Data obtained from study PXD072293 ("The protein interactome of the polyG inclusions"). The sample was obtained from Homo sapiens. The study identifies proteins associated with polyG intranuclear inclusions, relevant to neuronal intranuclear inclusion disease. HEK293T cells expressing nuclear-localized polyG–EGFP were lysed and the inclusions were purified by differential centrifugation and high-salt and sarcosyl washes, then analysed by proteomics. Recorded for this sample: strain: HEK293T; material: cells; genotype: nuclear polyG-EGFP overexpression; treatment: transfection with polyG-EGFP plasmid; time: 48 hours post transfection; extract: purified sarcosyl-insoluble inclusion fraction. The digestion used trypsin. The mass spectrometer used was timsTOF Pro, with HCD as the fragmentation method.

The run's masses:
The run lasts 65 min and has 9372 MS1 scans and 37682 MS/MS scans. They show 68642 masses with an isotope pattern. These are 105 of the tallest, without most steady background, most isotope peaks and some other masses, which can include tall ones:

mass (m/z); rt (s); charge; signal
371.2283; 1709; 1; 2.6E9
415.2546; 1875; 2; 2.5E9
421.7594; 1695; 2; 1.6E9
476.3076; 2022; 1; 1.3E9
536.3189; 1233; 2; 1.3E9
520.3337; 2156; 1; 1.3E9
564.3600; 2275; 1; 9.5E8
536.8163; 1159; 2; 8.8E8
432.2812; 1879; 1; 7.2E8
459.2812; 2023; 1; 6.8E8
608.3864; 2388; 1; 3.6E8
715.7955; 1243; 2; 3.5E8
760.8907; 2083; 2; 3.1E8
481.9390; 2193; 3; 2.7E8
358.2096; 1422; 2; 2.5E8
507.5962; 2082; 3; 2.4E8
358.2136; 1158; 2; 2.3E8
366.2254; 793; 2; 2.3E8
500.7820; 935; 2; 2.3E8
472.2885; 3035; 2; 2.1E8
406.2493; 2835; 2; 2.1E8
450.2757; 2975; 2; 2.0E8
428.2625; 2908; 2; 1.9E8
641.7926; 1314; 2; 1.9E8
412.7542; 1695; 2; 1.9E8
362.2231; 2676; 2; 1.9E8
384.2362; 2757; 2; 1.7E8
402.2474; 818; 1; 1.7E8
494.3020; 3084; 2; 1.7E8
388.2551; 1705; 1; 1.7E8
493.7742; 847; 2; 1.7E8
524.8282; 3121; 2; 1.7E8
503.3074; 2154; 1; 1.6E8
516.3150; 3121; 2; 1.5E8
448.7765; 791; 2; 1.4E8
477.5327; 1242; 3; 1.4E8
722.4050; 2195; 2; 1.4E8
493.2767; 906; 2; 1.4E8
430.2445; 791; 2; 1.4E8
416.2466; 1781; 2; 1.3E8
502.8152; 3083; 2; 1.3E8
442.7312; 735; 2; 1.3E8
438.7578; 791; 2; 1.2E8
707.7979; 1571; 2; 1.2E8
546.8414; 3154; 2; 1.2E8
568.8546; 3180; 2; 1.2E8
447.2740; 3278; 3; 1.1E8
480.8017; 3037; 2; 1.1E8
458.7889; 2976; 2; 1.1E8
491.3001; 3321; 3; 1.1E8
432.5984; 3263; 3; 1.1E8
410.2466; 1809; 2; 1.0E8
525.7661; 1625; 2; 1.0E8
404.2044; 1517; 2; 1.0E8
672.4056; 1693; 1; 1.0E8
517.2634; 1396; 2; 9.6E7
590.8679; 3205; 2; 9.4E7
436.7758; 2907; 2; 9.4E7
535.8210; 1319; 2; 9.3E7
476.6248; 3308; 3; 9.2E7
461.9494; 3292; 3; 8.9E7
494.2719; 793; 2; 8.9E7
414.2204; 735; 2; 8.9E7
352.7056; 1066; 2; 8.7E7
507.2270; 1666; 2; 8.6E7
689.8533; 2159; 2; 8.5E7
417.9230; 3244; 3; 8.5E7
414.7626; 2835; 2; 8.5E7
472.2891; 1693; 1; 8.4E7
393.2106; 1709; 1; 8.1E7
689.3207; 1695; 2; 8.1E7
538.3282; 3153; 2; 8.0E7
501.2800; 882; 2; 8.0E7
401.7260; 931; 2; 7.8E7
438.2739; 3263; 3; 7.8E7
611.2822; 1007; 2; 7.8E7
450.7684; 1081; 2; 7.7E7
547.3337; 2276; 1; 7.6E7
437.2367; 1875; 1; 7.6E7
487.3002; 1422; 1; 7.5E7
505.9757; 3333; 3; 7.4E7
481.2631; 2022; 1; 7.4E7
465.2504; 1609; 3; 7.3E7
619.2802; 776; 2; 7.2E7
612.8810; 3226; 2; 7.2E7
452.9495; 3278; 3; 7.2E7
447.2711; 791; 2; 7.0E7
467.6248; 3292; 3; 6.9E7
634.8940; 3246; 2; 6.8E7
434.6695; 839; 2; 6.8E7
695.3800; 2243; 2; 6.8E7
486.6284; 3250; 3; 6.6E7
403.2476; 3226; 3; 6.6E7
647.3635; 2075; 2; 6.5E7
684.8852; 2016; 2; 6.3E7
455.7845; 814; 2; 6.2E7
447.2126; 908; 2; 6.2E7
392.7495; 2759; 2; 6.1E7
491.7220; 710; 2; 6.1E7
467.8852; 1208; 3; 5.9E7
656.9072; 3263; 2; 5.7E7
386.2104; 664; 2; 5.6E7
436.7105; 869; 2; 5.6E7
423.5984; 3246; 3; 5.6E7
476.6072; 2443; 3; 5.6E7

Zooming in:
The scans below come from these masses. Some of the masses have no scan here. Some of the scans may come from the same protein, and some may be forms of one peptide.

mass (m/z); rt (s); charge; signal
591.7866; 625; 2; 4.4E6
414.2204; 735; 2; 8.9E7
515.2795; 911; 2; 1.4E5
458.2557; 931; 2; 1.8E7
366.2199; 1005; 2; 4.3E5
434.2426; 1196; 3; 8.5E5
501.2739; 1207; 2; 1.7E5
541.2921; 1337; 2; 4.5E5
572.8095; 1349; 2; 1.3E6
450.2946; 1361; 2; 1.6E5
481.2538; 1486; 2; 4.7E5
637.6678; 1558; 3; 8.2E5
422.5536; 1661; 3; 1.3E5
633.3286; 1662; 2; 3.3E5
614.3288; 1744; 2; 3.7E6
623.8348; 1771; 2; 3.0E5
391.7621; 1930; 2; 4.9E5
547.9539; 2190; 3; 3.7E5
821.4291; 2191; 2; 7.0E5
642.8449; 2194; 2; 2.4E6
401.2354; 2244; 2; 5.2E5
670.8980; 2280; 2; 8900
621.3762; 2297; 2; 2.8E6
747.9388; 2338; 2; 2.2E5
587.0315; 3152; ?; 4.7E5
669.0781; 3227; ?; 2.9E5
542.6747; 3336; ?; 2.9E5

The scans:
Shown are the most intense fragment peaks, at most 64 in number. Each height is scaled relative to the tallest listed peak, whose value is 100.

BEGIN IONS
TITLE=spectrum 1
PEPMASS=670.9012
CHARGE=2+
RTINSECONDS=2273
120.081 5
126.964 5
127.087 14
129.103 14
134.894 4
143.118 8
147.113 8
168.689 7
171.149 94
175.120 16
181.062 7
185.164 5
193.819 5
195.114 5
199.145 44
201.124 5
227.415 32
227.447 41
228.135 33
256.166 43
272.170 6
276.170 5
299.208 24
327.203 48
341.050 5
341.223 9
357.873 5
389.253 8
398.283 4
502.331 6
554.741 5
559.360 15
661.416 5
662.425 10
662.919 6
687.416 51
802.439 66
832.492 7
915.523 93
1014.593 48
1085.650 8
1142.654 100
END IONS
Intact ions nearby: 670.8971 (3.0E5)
Top hit: VVGAVIDQGLITR
Estimated probability: 99%
From: Uncharacterized protein C11orf98 (C11orf98, E9PRG8)
Ion assignments: [(175.120, "y1"), (276.170, "y2"), (389.253, "y3"), (502.331, "y4"), (559.360, "y5"), (687.416, "y6"), (802.439, "y7"), (915.523, "y8"), (1014.593, "y9"), (1085.650, "y10"), (1142.654, "y11"), (199.145, "b2"), (256.166, "b3"), (327.203, "b4"), (171.149, "a2"), (299.208, "a4"), (228.135, "int VGA")]

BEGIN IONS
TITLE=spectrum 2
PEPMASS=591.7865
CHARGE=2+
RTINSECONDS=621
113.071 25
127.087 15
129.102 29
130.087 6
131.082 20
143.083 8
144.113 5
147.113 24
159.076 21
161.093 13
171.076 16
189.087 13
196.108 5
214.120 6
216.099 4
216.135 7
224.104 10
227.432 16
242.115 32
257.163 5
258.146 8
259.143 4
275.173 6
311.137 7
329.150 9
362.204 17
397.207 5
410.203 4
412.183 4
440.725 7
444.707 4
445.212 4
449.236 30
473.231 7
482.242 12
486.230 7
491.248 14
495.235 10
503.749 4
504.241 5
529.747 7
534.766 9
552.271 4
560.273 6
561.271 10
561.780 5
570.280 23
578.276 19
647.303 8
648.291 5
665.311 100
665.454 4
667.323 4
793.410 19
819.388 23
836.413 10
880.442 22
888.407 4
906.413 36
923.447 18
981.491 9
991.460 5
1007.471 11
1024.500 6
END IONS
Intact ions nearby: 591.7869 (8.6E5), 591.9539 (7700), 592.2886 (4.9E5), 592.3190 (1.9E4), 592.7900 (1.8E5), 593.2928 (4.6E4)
Top hit: unknown

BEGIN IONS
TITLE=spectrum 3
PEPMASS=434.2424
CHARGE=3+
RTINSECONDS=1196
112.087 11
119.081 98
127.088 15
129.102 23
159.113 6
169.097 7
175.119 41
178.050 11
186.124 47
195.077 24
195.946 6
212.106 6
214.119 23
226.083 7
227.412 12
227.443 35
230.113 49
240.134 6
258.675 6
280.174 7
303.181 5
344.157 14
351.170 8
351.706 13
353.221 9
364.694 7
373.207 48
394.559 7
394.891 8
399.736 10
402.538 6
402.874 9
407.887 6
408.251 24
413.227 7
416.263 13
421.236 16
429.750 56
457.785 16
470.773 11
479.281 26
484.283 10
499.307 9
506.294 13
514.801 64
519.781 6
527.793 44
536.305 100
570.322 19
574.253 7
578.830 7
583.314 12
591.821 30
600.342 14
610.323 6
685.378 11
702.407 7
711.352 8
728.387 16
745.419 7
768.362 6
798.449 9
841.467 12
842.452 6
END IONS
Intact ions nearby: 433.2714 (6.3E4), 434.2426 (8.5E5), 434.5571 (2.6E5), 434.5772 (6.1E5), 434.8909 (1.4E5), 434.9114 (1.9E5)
Top hit: TQNVLGEK(carb)GRR
Estimated probability: 85%
From: Small ribosomal subunit protein uS3 (RPS3, P23396)
Ion assignments: [(175.119, "y1"), (280.174, "y4^2+"), (745.419, "y6"), (373.207, "y6^2+"), (429.750, "y7^2+"), (479.281, "y8^2+"), (536.305, "y9^2+"), (600.342, "y10^2+"), (230.113, "b2"), (344.157, "b3"), (728.387, "y6-NH3"), (364.694, "y6-NH3^2+"), (841.467, "y7-NH3"), (421.236, "y7-NH3^2+"), (470.773, "y8-NH3^2+"), (527.793, "y9-NH3^2+"), (591.821, "y10-NH3^2+"), (212.106, "b2-H2O"), (186.124, "int NV-CO"), (214.119, "int NV"), (112.087, "immonium R-NH3")]

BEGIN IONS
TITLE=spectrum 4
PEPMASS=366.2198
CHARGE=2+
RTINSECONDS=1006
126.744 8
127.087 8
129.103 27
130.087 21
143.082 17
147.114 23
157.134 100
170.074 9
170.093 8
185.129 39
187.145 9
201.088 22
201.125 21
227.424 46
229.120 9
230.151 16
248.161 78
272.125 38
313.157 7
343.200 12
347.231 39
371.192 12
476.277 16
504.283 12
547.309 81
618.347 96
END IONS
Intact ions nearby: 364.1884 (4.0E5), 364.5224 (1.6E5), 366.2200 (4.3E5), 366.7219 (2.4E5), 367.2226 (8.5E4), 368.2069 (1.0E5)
Top hit: LAAEVTK
Estimated probability: 98%
From: Tyrosine--tRNA ligase, mitochondrial (YARS2, Q9Y2Z4)
Ion assignments: [(147.114, "y1"), (248.161, "y2"), (347.231, "y3"), (476.277, "y4"), (547.309, "y5"), (618.347, "y6"), (185.129, "b2"), (129.103, "y1-H2O"), (130.087, "y1-NH3"), (230.151, "y2-H2O"), (157.134, "a2"), (143.082, "int AA"), (201.088, "int AE"), (201.125, "int VT"), (229.120, "int EV"), (272.125, "int AAE"), (371.192, "int AAEV")]

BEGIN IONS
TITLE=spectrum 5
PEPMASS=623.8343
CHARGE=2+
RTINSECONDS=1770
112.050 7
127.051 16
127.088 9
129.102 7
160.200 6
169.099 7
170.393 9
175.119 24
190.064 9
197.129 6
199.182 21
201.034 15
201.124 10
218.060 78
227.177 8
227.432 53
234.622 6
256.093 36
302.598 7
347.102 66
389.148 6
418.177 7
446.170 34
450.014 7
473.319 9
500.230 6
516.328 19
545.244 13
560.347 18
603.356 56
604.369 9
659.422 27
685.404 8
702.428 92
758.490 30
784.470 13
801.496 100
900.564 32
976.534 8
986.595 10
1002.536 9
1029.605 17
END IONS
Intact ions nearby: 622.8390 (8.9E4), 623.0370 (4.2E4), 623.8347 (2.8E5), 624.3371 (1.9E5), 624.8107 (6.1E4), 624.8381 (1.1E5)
Top hit: GC(cam)EVVVSGK(carb)LR
Estimated probability: 85%
From: Small ribosomal subunit protein uS3 (RPS3, P23396)
Ion assignments: [(175.119, "y1"), (516.328, "y4"), (603.356, "y5"), (702.428, "y6"), (801.496, "y7"), (900.564, "y8"), (1029.605, "y9"), (218.060, "b2"), (347.102, "b3"), (446.170, "b4"), (545.244, "b5"), (685.404, "y6-NH3"), (784.470, "y7-NH3"), (190.064, "a2"), (418.177, "a4"), (389.148, "int C(cam)EV")]

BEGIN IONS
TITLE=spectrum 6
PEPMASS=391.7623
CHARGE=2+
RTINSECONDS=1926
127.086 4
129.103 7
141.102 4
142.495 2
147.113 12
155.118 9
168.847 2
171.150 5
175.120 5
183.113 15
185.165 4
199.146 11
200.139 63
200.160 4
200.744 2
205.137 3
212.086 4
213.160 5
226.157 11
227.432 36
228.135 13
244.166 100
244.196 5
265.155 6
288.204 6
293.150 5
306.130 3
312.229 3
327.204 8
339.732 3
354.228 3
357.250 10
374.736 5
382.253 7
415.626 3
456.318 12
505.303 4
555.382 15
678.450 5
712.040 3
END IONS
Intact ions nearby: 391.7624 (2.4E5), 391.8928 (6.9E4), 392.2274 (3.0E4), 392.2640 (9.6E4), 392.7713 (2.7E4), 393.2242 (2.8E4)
Top hit: NLVVIPK
Estimated probability: 95%
From: Aldo-keto reductase family 1 member B1 (AKR1B1, P15121)
Ion assignments: [(147.113, "y1"), (244.166, "y2"), (357.250, "y3"), (456.318, "y4"), (555.382, "y5"), (228.135, "b2"), (327.204, "b3"), (129.103, "y1-H2O"), (226.157, "y2-H2O"), (200.139, "a2"), (171.150, "int VV-CO"), (185.165, "int LV-CO"), (199.146, "int VV"), (213.160, "int LV"), (312.229, "int LVV")]

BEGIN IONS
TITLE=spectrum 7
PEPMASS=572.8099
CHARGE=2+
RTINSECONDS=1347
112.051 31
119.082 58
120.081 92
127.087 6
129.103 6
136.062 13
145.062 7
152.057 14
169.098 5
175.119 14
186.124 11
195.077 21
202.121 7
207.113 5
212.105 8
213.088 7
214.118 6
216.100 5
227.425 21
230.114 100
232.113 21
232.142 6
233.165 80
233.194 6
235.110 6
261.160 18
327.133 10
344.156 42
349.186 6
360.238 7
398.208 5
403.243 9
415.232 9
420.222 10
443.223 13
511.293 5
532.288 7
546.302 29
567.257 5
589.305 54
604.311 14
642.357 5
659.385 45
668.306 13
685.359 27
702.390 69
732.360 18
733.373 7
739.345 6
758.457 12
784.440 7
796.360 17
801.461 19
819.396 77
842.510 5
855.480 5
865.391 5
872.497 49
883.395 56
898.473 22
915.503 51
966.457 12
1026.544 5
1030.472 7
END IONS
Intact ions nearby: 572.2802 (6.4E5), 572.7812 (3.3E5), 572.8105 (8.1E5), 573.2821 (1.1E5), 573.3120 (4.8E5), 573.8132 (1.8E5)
Against scan 3, the neutral mass is about 156.10 Da lighter. Shared peaks include scan 3's b2, b3 and y1. Moved by the same mass: scan 3's y6 to 589.305 (y5 here).
Top hit: TQNVLGEK(carb)GR
Estimated probability: 90%
From: Small ribosomal subunit protein uS3 (RPS3, P23396)
Ion assignments: [(175.119, "y1"), (232.142, "y2"), (403.243, "y3"), (532.288, "y4"), (589.305, "y5"), (702.390, "y6"), (801.461, "y7"), (915.503, "y8"), (230.114, "b2"), (344.156, "b3"), (443.223, "b4"), (685.359, "y6-NH3"), (784.440, "y7-NH3"), (898.473, "y8-NH3"), (1026.544, "y9-NH3"), (212.105, "b2-H2O"), (213.088, "b2-NH3"), (327.133, "b3-NH3"), (202.121, "a2"), (415.232, "a4")]

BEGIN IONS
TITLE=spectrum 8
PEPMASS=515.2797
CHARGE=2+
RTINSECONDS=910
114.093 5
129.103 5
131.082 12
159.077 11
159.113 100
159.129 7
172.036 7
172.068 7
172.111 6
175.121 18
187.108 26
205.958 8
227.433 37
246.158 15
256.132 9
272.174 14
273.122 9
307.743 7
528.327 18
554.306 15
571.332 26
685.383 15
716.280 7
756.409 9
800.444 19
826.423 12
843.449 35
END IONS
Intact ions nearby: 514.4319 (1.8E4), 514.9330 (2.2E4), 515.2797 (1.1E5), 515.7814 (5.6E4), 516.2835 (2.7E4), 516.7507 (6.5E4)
Top hit: SVSANPK(carb)QR
Estimated probability: 85%
From: Serine/threonine-protein kinase MARK2 (MARK2, Q7KZI7)
Ion assignments: [(175.121, "y1"), (571.332, "y4"), (685.383, "y5"), (756.409, "y6"), (843.449, "y7"), (187.108, "b2"), (554.306, "y4-NH3"), (826.423, "y7-NH3"), (256.132, "b3-H2O"), (159.113, "a2"), (131.082, "int SA-CO"), (159.077, "int SA"), (273.122, "int SAN")]

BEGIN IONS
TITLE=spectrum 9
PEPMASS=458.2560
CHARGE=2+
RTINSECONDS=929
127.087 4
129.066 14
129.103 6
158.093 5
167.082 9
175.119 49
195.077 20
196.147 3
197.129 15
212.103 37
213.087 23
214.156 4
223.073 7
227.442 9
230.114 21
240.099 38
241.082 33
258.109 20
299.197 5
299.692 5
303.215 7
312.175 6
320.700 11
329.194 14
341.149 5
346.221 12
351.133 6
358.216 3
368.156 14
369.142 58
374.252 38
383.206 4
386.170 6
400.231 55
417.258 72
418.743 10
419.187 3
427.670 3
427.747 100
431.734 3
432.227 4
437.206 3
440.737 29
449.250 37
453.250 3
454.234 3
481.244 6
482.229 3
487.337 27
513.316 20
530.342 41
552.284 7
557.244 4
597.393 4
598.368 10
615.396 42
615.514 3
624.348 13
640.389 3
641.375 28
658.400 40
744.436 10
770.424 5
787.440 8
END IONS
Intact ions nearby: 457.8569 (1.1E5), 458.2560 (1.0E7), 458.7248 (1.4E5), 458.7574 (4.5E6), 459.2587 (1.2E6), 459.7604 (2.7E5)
Top hit: QEQIAK(carb)R
Estimated probability: 90%
From: Small ribosomal subunit protein eS6 (RPS6, P62753)
Ion assignments: [(175.119, "y1"), (346.221, "y2"), (417.258, "y3"), (530.342, "y4"), (658.400, "y5"), (787.440, "y6"), (258.109, "b2"), (386.170, "b3"), (158.093, "y1-NH3"), (329.194, "y2-NH3"), (400.231, "y3-NH3"), (513.316, "y4-NH3"), (641.375, "y5-NH3"), (240.099, "b2-H2O"), (241.082, "b2-NH3"), (368.156, "b3-H2O"), (369.142, "b3-NH3"), (481.244, "b4-H2O"), (482.229, "b4-NH3"), (552.284, "b5-H2O"), (230.114, "a2"), (449.250, "parent-H2O^2+")]

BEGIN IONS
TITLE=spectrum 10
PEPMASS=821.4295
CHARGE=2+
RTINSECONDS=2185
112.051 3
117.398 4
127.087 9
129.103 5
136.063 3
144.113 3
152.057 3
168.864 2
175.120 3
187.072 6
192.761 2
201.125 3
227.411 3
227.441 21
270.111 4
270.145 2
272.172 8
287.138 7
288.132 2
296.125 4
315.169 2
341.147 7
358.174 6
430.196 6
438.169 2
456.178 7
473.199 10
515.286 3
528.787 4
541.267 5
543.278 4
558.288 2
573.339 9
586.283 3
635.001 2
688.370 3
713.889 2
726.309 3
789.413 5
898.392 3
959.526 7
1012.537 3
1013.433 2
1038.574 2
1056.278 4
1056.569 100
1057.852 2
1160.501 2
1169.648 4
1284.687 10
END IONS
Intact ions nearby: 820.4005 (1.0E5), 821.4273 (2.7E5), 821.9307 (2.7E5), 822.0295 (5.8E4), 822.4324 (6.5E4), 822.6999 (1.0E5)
Top hit: GEK(carb)DIPGLTDTTVPR
Estimated probability: 90%
From: Small ribosomal subunit protein eS6 (RPS6, P62753)
Ion assignments: [(175.120, "y1"), (272.172, "y2"), (573.339, "y5"), (688.370, "y6"), (789.413, "y7"), (959.526, "y9"), (1056.569, "y10"), (528.787, "y10^2+"), (1169.648, "y11"), (1284.687, "y12"), (187.072, "b2"), (358.174, "b3"), (473.199, "b4"), (586.283, "b5"), (1038.574, "y10-H2O"), (341.147, "b3-NH3"), (456.178, "b4-NH3"), (558.288, "a5"), (201.125, "int TV"), (287.138, "int K(carb)D")]

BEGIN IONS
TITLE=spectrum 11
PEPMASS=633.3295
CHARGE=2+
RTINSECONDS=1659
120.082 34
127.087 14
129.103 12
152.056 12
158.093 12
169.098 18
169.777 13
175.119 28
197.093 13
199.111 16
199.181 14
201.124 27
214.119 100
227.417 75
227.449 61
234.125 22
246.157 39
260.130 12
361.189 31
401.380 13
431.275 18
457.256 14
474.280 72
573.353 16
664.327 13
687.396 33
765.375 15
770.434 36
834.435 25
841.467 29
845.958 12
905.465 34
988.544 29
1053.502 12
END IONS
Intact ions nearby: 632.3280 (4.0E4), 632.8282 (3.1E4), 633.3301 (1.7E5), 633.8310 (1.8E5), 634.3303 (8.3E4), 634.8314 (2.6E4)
Top hit: VNFAM(ox)NVGK(carb)AR
Estimated probability: 90%
From: Pyruvate kinase PKM (PKM, P14618)
Ion assignments: [(175.119, "y1"), (246.157, "y2"), (474.280, "y4"), (573.353, "y5"), (687.396, "y6"), (834.435, "y7"), (905.465, "y8"), (214.119, "b2"), (361.189, "b3"), (158.093, "y1-NH3"), (457.256, "y4-NH3"), (770.434, "y7-CH4SO"), (841.467, "y8-CH4SO"), (988.544, "y9-CH4SO"), (197.093, "b2-NH3"), (120.082, "immonium F")]

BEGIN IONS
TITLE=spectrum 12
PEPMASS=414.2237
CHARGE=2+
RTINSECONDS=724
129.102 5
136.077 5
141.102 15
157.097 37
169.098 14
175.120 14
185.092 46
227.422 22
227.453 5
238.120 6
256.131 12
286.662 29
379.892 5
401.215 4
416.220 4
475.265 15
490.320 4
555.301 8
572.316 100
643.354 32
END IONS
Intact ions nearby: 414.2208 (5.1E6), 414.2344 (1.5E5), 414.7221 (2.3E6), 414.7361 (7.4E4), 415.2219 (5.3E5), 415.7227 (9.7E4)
Top hit: SPAPAQTR
Estimated probability: 98%
From: Zinc finger CCCH domain-containing protein 18 (ZC3H18, Q86VM9)
Ion assignments: [(175.120, "y1"), (475.265, "y4"), (572.316, "y5"), (286.662, "y5^2+"), (643.354, "y6"), (185.092, "b2"), (256.131, "b3"), (238.120, "b3-H2O"), (157.097, "a2"), (141.102, "int PA-CO"), (169.098, "int PA")]

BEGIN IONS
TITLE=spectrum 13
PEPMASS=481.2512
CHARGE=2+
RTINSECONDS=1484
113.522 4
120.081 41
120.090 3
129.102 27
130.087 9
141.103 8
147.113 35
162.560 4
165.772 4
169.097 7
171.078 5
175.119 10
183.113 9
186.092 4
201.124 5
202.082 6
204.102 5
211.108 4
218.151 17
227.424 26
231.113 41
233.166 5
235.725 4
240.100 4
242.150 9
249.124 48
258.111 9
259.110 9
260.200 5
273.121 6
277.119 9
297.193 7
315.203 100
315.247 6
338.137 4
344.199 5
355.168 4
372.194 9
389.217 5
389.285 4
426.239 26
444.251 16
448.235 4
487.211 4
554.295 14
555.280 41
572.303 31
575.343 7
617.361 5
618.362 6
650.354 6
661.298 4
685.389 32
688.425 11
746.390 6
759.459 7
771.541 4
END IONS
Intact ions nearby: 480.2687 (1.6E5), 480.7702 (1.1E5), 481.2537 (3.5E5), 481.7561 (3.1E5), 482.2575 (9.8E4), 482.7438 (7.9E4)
Top hit: EFIQEPAK
Estimated probability: 90%
From: Protein arginine N-methyltransferase 5 (PRMT5, O14744)
Ion assignments: [(147.113, "y1"), (218.151, "y2"), (315.203, "y3"), (444.251, "y4"), (572.303, "y5"), (685.389, "y6"), (277.119, "b2"), (129.102, "y1-H2O"), (130.087, "y1-NH3"), (201.124, "y2-NH3"), (297.193, "y3-H2O"), (426.239, "y4-H2O"), (554.295, "y5-H2O"), (555.280, "y5-NH3"), (259.110, "b2-H2O"), (372.194, "b3-H2O"), (249.124, "a2"), (141.103, "int PA-CO"), (169.097, "int PA"), (240.100, "int QE-H2O"), (242.150, "int IQ"), (258.111, "int QE"), (389.217, "int FIQ"), (120.081, "immonium F")]

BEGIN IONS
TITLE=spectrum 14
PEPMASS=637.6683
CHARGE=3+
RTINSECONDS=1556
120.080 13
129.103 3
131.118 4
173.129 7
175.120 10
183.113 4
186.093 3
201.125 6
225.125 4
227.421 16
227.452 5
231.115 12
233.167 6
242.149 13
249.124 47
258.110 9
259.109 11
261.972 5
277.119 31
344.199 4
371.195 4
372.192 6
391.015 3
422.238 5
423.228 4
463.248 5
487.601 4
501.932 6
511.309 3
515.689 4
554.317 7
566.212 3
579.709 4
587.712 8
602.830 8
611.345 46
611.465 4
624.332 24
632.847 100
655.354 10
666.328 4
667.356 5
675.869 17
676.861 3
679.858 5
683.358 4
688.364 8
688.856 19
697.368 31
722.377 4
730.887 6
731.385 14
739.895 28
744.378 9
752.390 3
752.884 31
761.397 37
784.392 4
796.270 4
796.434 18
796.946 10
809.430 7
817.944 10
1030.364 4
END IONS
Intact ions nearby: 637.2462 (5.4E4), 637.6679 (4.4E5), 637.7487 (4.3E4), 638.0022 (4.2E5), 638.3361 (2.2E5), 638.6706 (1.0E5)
Top hit: EFIQEPAK(carb)NRPGPQTR
Estimated probability: 35%
From: Protein arginine N-methyltransferase 5 (PRMT5, O14744), if the peptide is right
Ion assignments: [(175.120, "y1"), (655.354, "y6"), (463.248, "y8^2+"), (632.847, "y11^2+"), (697.368, "y12^2+"), (761.397, "y13^2+"), (817.944, "y14^2+"), (277.119, "b2"), (624.332, "y11-NH3^2+"), (688.364, "y12-H2O^2+"), (688.856, "y12-NH3^2+"), (752.390, "y13-H2O^2+"), (752.884, "y13-NH3^2+"), (809.430, "y14-NH3^2+"), (259.109, "b2-H2O"), (372.192, "b3-H2O"), (249.124, "a2"), (242.149, "int IQ"), (258.110, "int QE"), (371.195, "int IQE"), (120.080, "immonium F")]

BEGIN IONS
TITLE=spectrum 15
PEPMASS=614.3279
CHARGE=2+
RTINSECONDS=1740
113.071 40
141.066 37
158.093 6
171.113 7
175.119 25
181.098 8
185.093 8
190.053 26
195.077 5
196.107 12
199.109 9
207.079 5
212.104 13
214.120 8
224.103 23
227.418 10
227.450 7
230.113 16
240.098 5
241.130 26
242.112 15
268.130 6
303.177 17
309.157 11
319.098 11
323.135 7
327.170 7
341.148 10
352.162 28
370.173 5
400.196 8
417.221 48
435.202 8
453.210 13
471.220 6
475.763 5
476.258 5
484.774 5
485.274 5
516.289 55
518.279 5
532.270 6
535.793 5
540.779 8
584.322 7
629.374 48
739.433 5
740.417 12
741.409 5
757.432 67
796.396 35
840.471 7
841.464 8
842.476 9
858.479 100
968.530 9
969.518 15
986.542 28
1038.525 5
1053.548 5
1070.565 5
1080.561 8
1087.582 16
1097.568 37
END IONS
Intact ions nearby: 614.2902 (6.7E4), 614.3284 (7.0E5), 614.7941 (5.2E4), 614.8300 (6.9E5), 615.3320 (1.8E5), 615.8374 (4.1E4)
Top hit: (carb)-PTAGLAGTGVQGR
Estimated probability: 30%
From: Isoform 2 of Structure-specific endonuclease subunit EME2 (EME2, A4GXA9-2), if the peptide is right
Ion assignments: [(175.119, "y1"), (516.289, "y5"), (858.479, "y9"), (986.542, "y11"), (1087.582, "y12"), (141.066, "b1"), (242.112, "b2"), (370.173, "b4"), (158.093, "y1-NH3"), (840.471, "y9-H2O"), (968.530, "y11-H2O"), (969.518, "y11-NH3"), (1070.565, "y12-NH3"), (224.103, "b2-H2O"), (352.162, "b4-H2O"), (113.071, "a1"), (214.120, "a2"), (171.113, "int GL"), (212.104, "int TAG-H2O"), (230.113, "int TAG")]

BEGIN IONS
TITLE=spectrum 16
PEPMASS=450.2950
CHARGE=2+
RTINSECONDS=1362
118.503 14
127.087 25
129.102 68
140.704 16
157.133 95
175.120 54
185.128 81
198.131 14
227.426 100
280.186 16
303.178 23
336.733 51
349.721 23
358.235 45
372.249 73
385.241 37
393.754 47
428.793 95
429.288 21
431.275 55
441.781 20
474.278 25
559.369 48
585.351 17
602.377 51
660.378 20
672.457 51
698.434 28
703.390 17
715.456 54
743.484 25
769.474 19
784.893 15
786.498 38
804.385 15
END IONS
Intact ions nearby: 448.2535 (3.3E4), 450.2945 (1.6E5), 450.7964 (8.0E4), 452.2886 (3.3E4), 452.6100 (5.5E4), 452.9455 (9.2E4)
Top hit: IALK(carb)KQR
Estimated probability: 75%
Other possibilities: IALKK(carb)QR [15%]
From: Small ribosomal subunit protein eS6 (RPS6, P62753)
Ion assignments under the best match: [(175.120, "y1"), (303.178, "y2"), (431.275, "y3"), (602.377, "y4"), (715.456, "y5"), (358.235, "y5^2+"), (786.498, "y6"), (393.754, "y6^2+"), (185.128, "b2"), (585.351, "y4-NH3"), (698.434, "y5-NH3"), (349.721, "y5-NH3^2+"), (769.474, "y6-NH3"), (385.241, "y6-NH3^2+"), (157.133, "a2"), (441.781, "parent-NH3^2+")]

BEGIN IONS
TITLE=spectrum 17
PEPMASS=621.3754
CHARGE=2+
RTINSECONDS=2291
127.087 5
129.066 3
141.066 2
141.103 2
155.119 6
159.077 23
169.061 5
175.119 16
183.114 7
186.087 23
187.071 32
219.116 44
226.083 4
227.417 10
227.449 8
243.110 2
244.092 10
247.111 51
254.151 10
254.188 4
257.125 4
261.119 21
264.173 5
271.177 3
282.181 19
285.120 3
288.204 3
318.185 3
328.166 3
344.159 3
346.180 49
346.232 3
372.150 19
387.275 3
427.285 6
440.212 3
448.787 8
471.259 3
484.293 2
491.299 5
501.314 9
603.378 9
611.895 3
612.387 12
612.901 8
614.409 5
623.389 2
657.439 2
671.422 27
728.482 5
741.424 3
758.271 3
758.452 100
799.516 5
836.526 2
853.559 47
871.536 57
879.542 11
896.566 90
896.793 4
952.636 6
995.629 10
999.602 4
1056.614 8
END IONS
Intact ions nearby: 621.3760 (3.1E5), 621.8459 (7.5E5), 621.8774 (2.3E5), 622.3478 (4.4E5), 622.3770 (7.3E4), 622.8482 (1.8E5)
Top hit: M(ox)VVPAALK(carb)VVR
Estimated probability: 80%
From: Large ribosomal subunit protein uL13 (RPL13A, P40429) (or a close relative), if the peptide is right
Ion assignments: [(175.119, "y1"), (657.439, "y5"), (728.482, "y6"), (799.516, "y7"), (896.566, "y8"), (448.787, "y8^2+"), (995.629, "y9"), (247.111, "b2"), (346.180, "b3"), (879.542, "y8-NH3"), (183.114, "b2-CH4SO"), (282.181, "b3-CH4SO"), (328.166, "b3-H2O"), (219.116, "a2"), (318.185, "a3"), (623.389, "int PAALK(carb)V")]

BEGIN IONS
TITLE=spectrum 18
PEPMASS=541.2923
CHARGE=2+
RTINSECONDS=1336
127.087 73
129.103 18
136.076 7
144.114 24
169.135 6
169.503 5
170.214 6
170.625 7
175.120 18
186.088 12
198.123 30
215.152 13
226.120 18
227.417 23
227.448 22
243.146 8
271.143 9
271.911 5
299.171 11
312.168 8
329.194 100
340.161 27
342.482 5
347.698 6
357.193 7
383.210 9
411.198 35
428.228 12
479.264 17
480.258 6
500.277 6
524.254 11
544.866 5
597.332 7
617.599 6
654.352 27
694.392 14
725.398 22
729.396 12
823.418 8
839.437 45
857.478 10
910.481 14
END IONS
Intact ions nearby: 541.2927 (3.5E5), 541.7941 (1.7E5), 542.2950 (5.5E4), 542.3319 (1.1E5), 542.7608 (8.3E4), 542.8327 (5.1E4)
Top hit: K(carb)ANAIPDGPR
Estimated probability: 65%
Other possibilities: (carb)-KANAIPDGPR [25%]
From: Tyrosine--tRNA ligase, mitochondrial (YARS2, Q9Y2Z4)
Ion assignments under the best match: [(175.120, "y1"), (329.194, "y3"), (271.143, "y5^2+"), (654.352, "y6"), (725.398, "y7"), (839.437, "y8"), (910.481, "y9"), (243.146, "b2"), (357.193, "b3"), (428.228, "b4"), (312.168, "y3-NH3"), (524.254, "y5-NH3"), (226.120, "b2-NH3"), (340.161, "b3-NH3"), (411.198, "b4-NH3"), (144.114, "a1"), (215.152, "a2"), (186.088, "int AN"), (299.171, "int NAI")]

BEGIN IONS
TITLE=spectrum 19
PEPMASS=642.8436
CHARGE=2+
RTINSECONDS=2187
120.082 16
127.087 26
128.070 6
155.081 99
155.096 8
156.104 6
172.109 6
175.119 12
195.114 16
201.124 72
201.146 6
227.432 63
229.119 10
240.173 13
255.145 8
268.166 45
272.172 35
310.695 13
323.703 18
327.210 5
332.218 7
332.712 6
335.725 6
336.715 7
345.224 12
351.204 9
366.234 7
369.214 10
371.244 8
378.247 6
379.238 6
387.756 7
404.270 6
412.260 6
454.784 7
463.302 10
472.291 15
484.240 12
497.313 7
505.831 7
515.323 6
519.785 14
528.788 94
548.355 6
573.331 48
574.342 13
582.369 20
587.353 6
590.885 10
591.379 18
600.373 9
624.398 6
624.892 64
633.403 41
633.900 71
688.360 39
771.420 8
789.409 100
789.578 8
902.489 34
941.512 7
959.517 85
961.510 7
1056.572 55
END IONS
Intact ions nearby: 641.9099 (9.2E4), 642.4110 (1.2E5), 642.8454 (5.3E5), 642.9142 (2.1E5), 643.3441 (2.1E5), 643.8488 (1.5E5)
Compared with scan 10, this peptide measures about 357.17 Da lighter. The peaks in common include that scan's y1, y2, y5, y6, y7, y9, y10 and y10^2+.
Top hit: DIPGLTDTTVPR
Estimated probability: 99%
From: Small ribosomal subunit protein eS6 (RPS6, P62753)
Ion assignments: [(175.119, "y1"), (272.172, "y2"), (371.244, "y3"), (472.291, "y4"), (573.331, "y5"), (688.360, "y6"), (789.409, "y7"), (902.489, "y8"), (959.517, "y9"), (1056.572, "y10"), (528.788, "y10^2+"), (229.119, "b2"), (255.145, "y2-NH3"), (941.512, "y9-H2O"), (519.785, "y10-H2O^2+"), (201.124, "a2"), (127.087, "int PG-CO"), (155.081, "int PG"), (268.166, "int IPG"), (369.214, "int PGLT"), (484.240, "int PGLTD")]

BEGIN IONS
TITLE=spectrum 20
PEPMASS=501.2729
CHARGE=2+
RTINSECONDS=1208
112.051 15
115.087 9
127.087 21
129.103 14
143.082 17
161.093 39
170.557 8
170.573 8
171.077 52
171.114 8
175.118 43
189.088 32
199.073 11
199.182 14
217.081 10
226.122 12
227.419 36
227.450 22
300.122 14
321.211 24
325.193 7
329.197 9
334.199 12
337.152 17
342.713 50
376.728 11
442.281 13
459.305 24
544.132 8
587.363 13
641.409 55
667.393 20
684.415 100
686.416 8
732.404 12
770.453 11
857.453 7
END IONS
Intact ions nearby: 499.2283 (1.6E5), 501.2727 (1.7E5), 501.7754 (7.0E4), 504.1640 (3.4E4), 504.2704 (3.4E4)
Top hit: TSEPQLK(carb)R
Estimated probability: 90%
From: Uncharacterized protein C11orf98 (C11orf98, E9PRG8)
Ion assignments: [(175.118, "y1"), (459.305, "y3"), (587.363, "y4"), (684.415, "y5"), (342.713, "y5^2+"), (189.088, "b2"), (329.197, "y2-NH3"), (442.281, "y3-NH3"), (667.393, "y5-NH3"), (334.199, "y5-NH3^2+"), (171.077, "b2-H2O"), (300.122, "b3-H2O"), (161.093, "a2"), (199.073, "int SE-H2O"), (217.081, "int SE")]

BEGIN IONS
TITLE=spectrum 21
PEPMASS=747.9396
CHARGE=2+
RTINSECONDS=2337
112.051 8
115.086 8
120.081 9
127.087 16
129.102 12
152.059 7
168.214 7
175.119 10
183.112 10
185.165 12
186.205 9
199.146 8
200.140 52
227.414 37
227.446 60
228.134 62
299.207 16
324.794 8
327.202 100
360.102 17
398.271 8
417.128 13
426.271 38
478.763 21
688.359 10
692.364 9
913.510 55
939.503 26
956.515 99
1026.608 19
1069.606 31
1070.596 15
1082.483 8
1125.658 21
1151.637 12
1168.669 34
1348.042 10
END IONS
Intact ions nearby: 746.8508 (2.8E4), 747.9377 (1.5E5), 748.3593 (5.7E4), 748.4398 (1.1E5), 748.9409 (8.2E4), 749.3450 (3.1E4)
Against scan 6, the neutral mass is about 712.35 Da heavier. Recurring here: that scan's b2 and b3. Shifted by that mass: scan 6's y2 to 956.515 (y8 here), y3 to 1069.606 (y9 here), y4 to 1168.669 (y10 here).
Top hit: NLVVIPK(carb)SVTPER
Estimated probability: 90%
From: Aldo-keto reductase family 1 member B1 (AKR1B1, P15121)
Ion assignments: [(175.119, "y1"), (688.359, "y6"), (956.515, "y8"), (478.763, "y8^2+"), (1069.606, "y9"), (1168.669, "y10"), (228.134, "b2"), (327.202, "b3"), (426.271, "b4"), (1151.637, "y10-NH3"), (200.140, "a2"), (299.207, "a3"), (199.146, "int VV")]

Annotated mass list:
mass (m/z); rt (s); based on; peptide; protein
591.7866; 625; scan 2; unknown; -
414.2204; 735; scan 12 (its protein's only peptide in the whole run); SPAPAQTR; ZC3H18 (rests on one peptide)
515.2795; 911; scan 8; SVSANPK(carb)QR; MARK2
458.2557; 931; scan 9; QEQIAK(carb)R; RPS6
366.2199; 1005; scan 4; LAAEVTK; YARS2
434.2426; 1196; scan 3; TQNVLGEK(carb)GRR; RPS3
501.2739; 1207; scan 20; TSEPQLK(carb)R; C11orf98
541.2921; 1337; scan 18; K(carb)ANAIPDGPR (site uncertain); YARS2
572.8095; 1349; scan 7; TQNVLGEK(carb)GR; RPS3
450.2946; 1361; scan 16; IALK(carb)KQR (site uncertain); RPS6
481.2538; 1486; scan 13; EFIQEPAK; PRMT5
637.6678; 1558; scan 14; EFIQEPAK(carb)NRPGPQTR (only a guess); PRMT5, if the peptide is right
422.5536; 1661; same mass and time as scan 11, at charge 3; VNFAM(ox)NVGK(carb)AR; PKM
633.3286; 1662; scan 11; VNFAM(ox)NVGK(carb)AR; PKM
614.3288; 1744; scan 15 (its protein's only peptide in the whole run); (carb)-PTAGLAGTGVQGR (only a guess); EME2, if the peptide is right (rests on one peptide)
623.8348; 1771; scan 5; GC(cam)EVVVSGK(carb)LR; RPS3
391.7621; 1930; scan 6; NLVVIPK; AKR1B1
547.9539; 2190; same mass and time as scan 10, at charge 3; GEK(carb)DIPGLTDTTVPR; RPS6
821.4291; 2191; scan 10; GEK(carb)DIPGLTDTTVPR; RPS6
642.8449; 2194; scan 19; DIPGLTDTTVPR; RPS6
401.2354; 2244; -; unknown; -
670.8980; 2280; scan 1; VVGAVIDQGLITR; C11orf98
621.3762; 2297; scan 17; M(ox)VVPAALK(carb)VVR (uncertain); RPL13A (or a close relative), if the peptide is right
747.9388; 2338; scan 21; NLVVIPK(carb)SVTPER; AKR1B1
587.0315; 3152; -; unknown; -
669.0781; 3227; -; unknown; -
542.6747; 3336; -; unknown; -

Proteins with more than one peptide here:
- Scans 1 and 20: 2 peptides of Uncharacterized protein C11orf98 (C11orf98, E9PRG8). These scans cover residues 36-48 and 97-104 of its 123 residues.
- Scans 3, 5 and 7: 3 peptides of Small ribosomal subunit protein uS3 (RPS3, P23396). These scans cover residues 55-65 and 133-143 of its 243 residues.
- Scans 4 and 18: 2 peptides of Tyrosine--tRNA ligase, mitochondrial (YARS2, Q9Y2Z4). These scans cover residues 349-355 and 415-424 of its 477 residues.
- Scans 6 and 21: 2 peptides of Aldo-keto reductase family 1 member B1 (AKR1B1, P15121). These scans cover residues 257-269 of its 316 residues.
- Scans 9, 10, 16 and 19: 4 peptides of Small ribosomal subunit protein eS6 (RPS6, P62753). These scans cover residues 117-131, 192-198 and 225-231 of its 249 residues.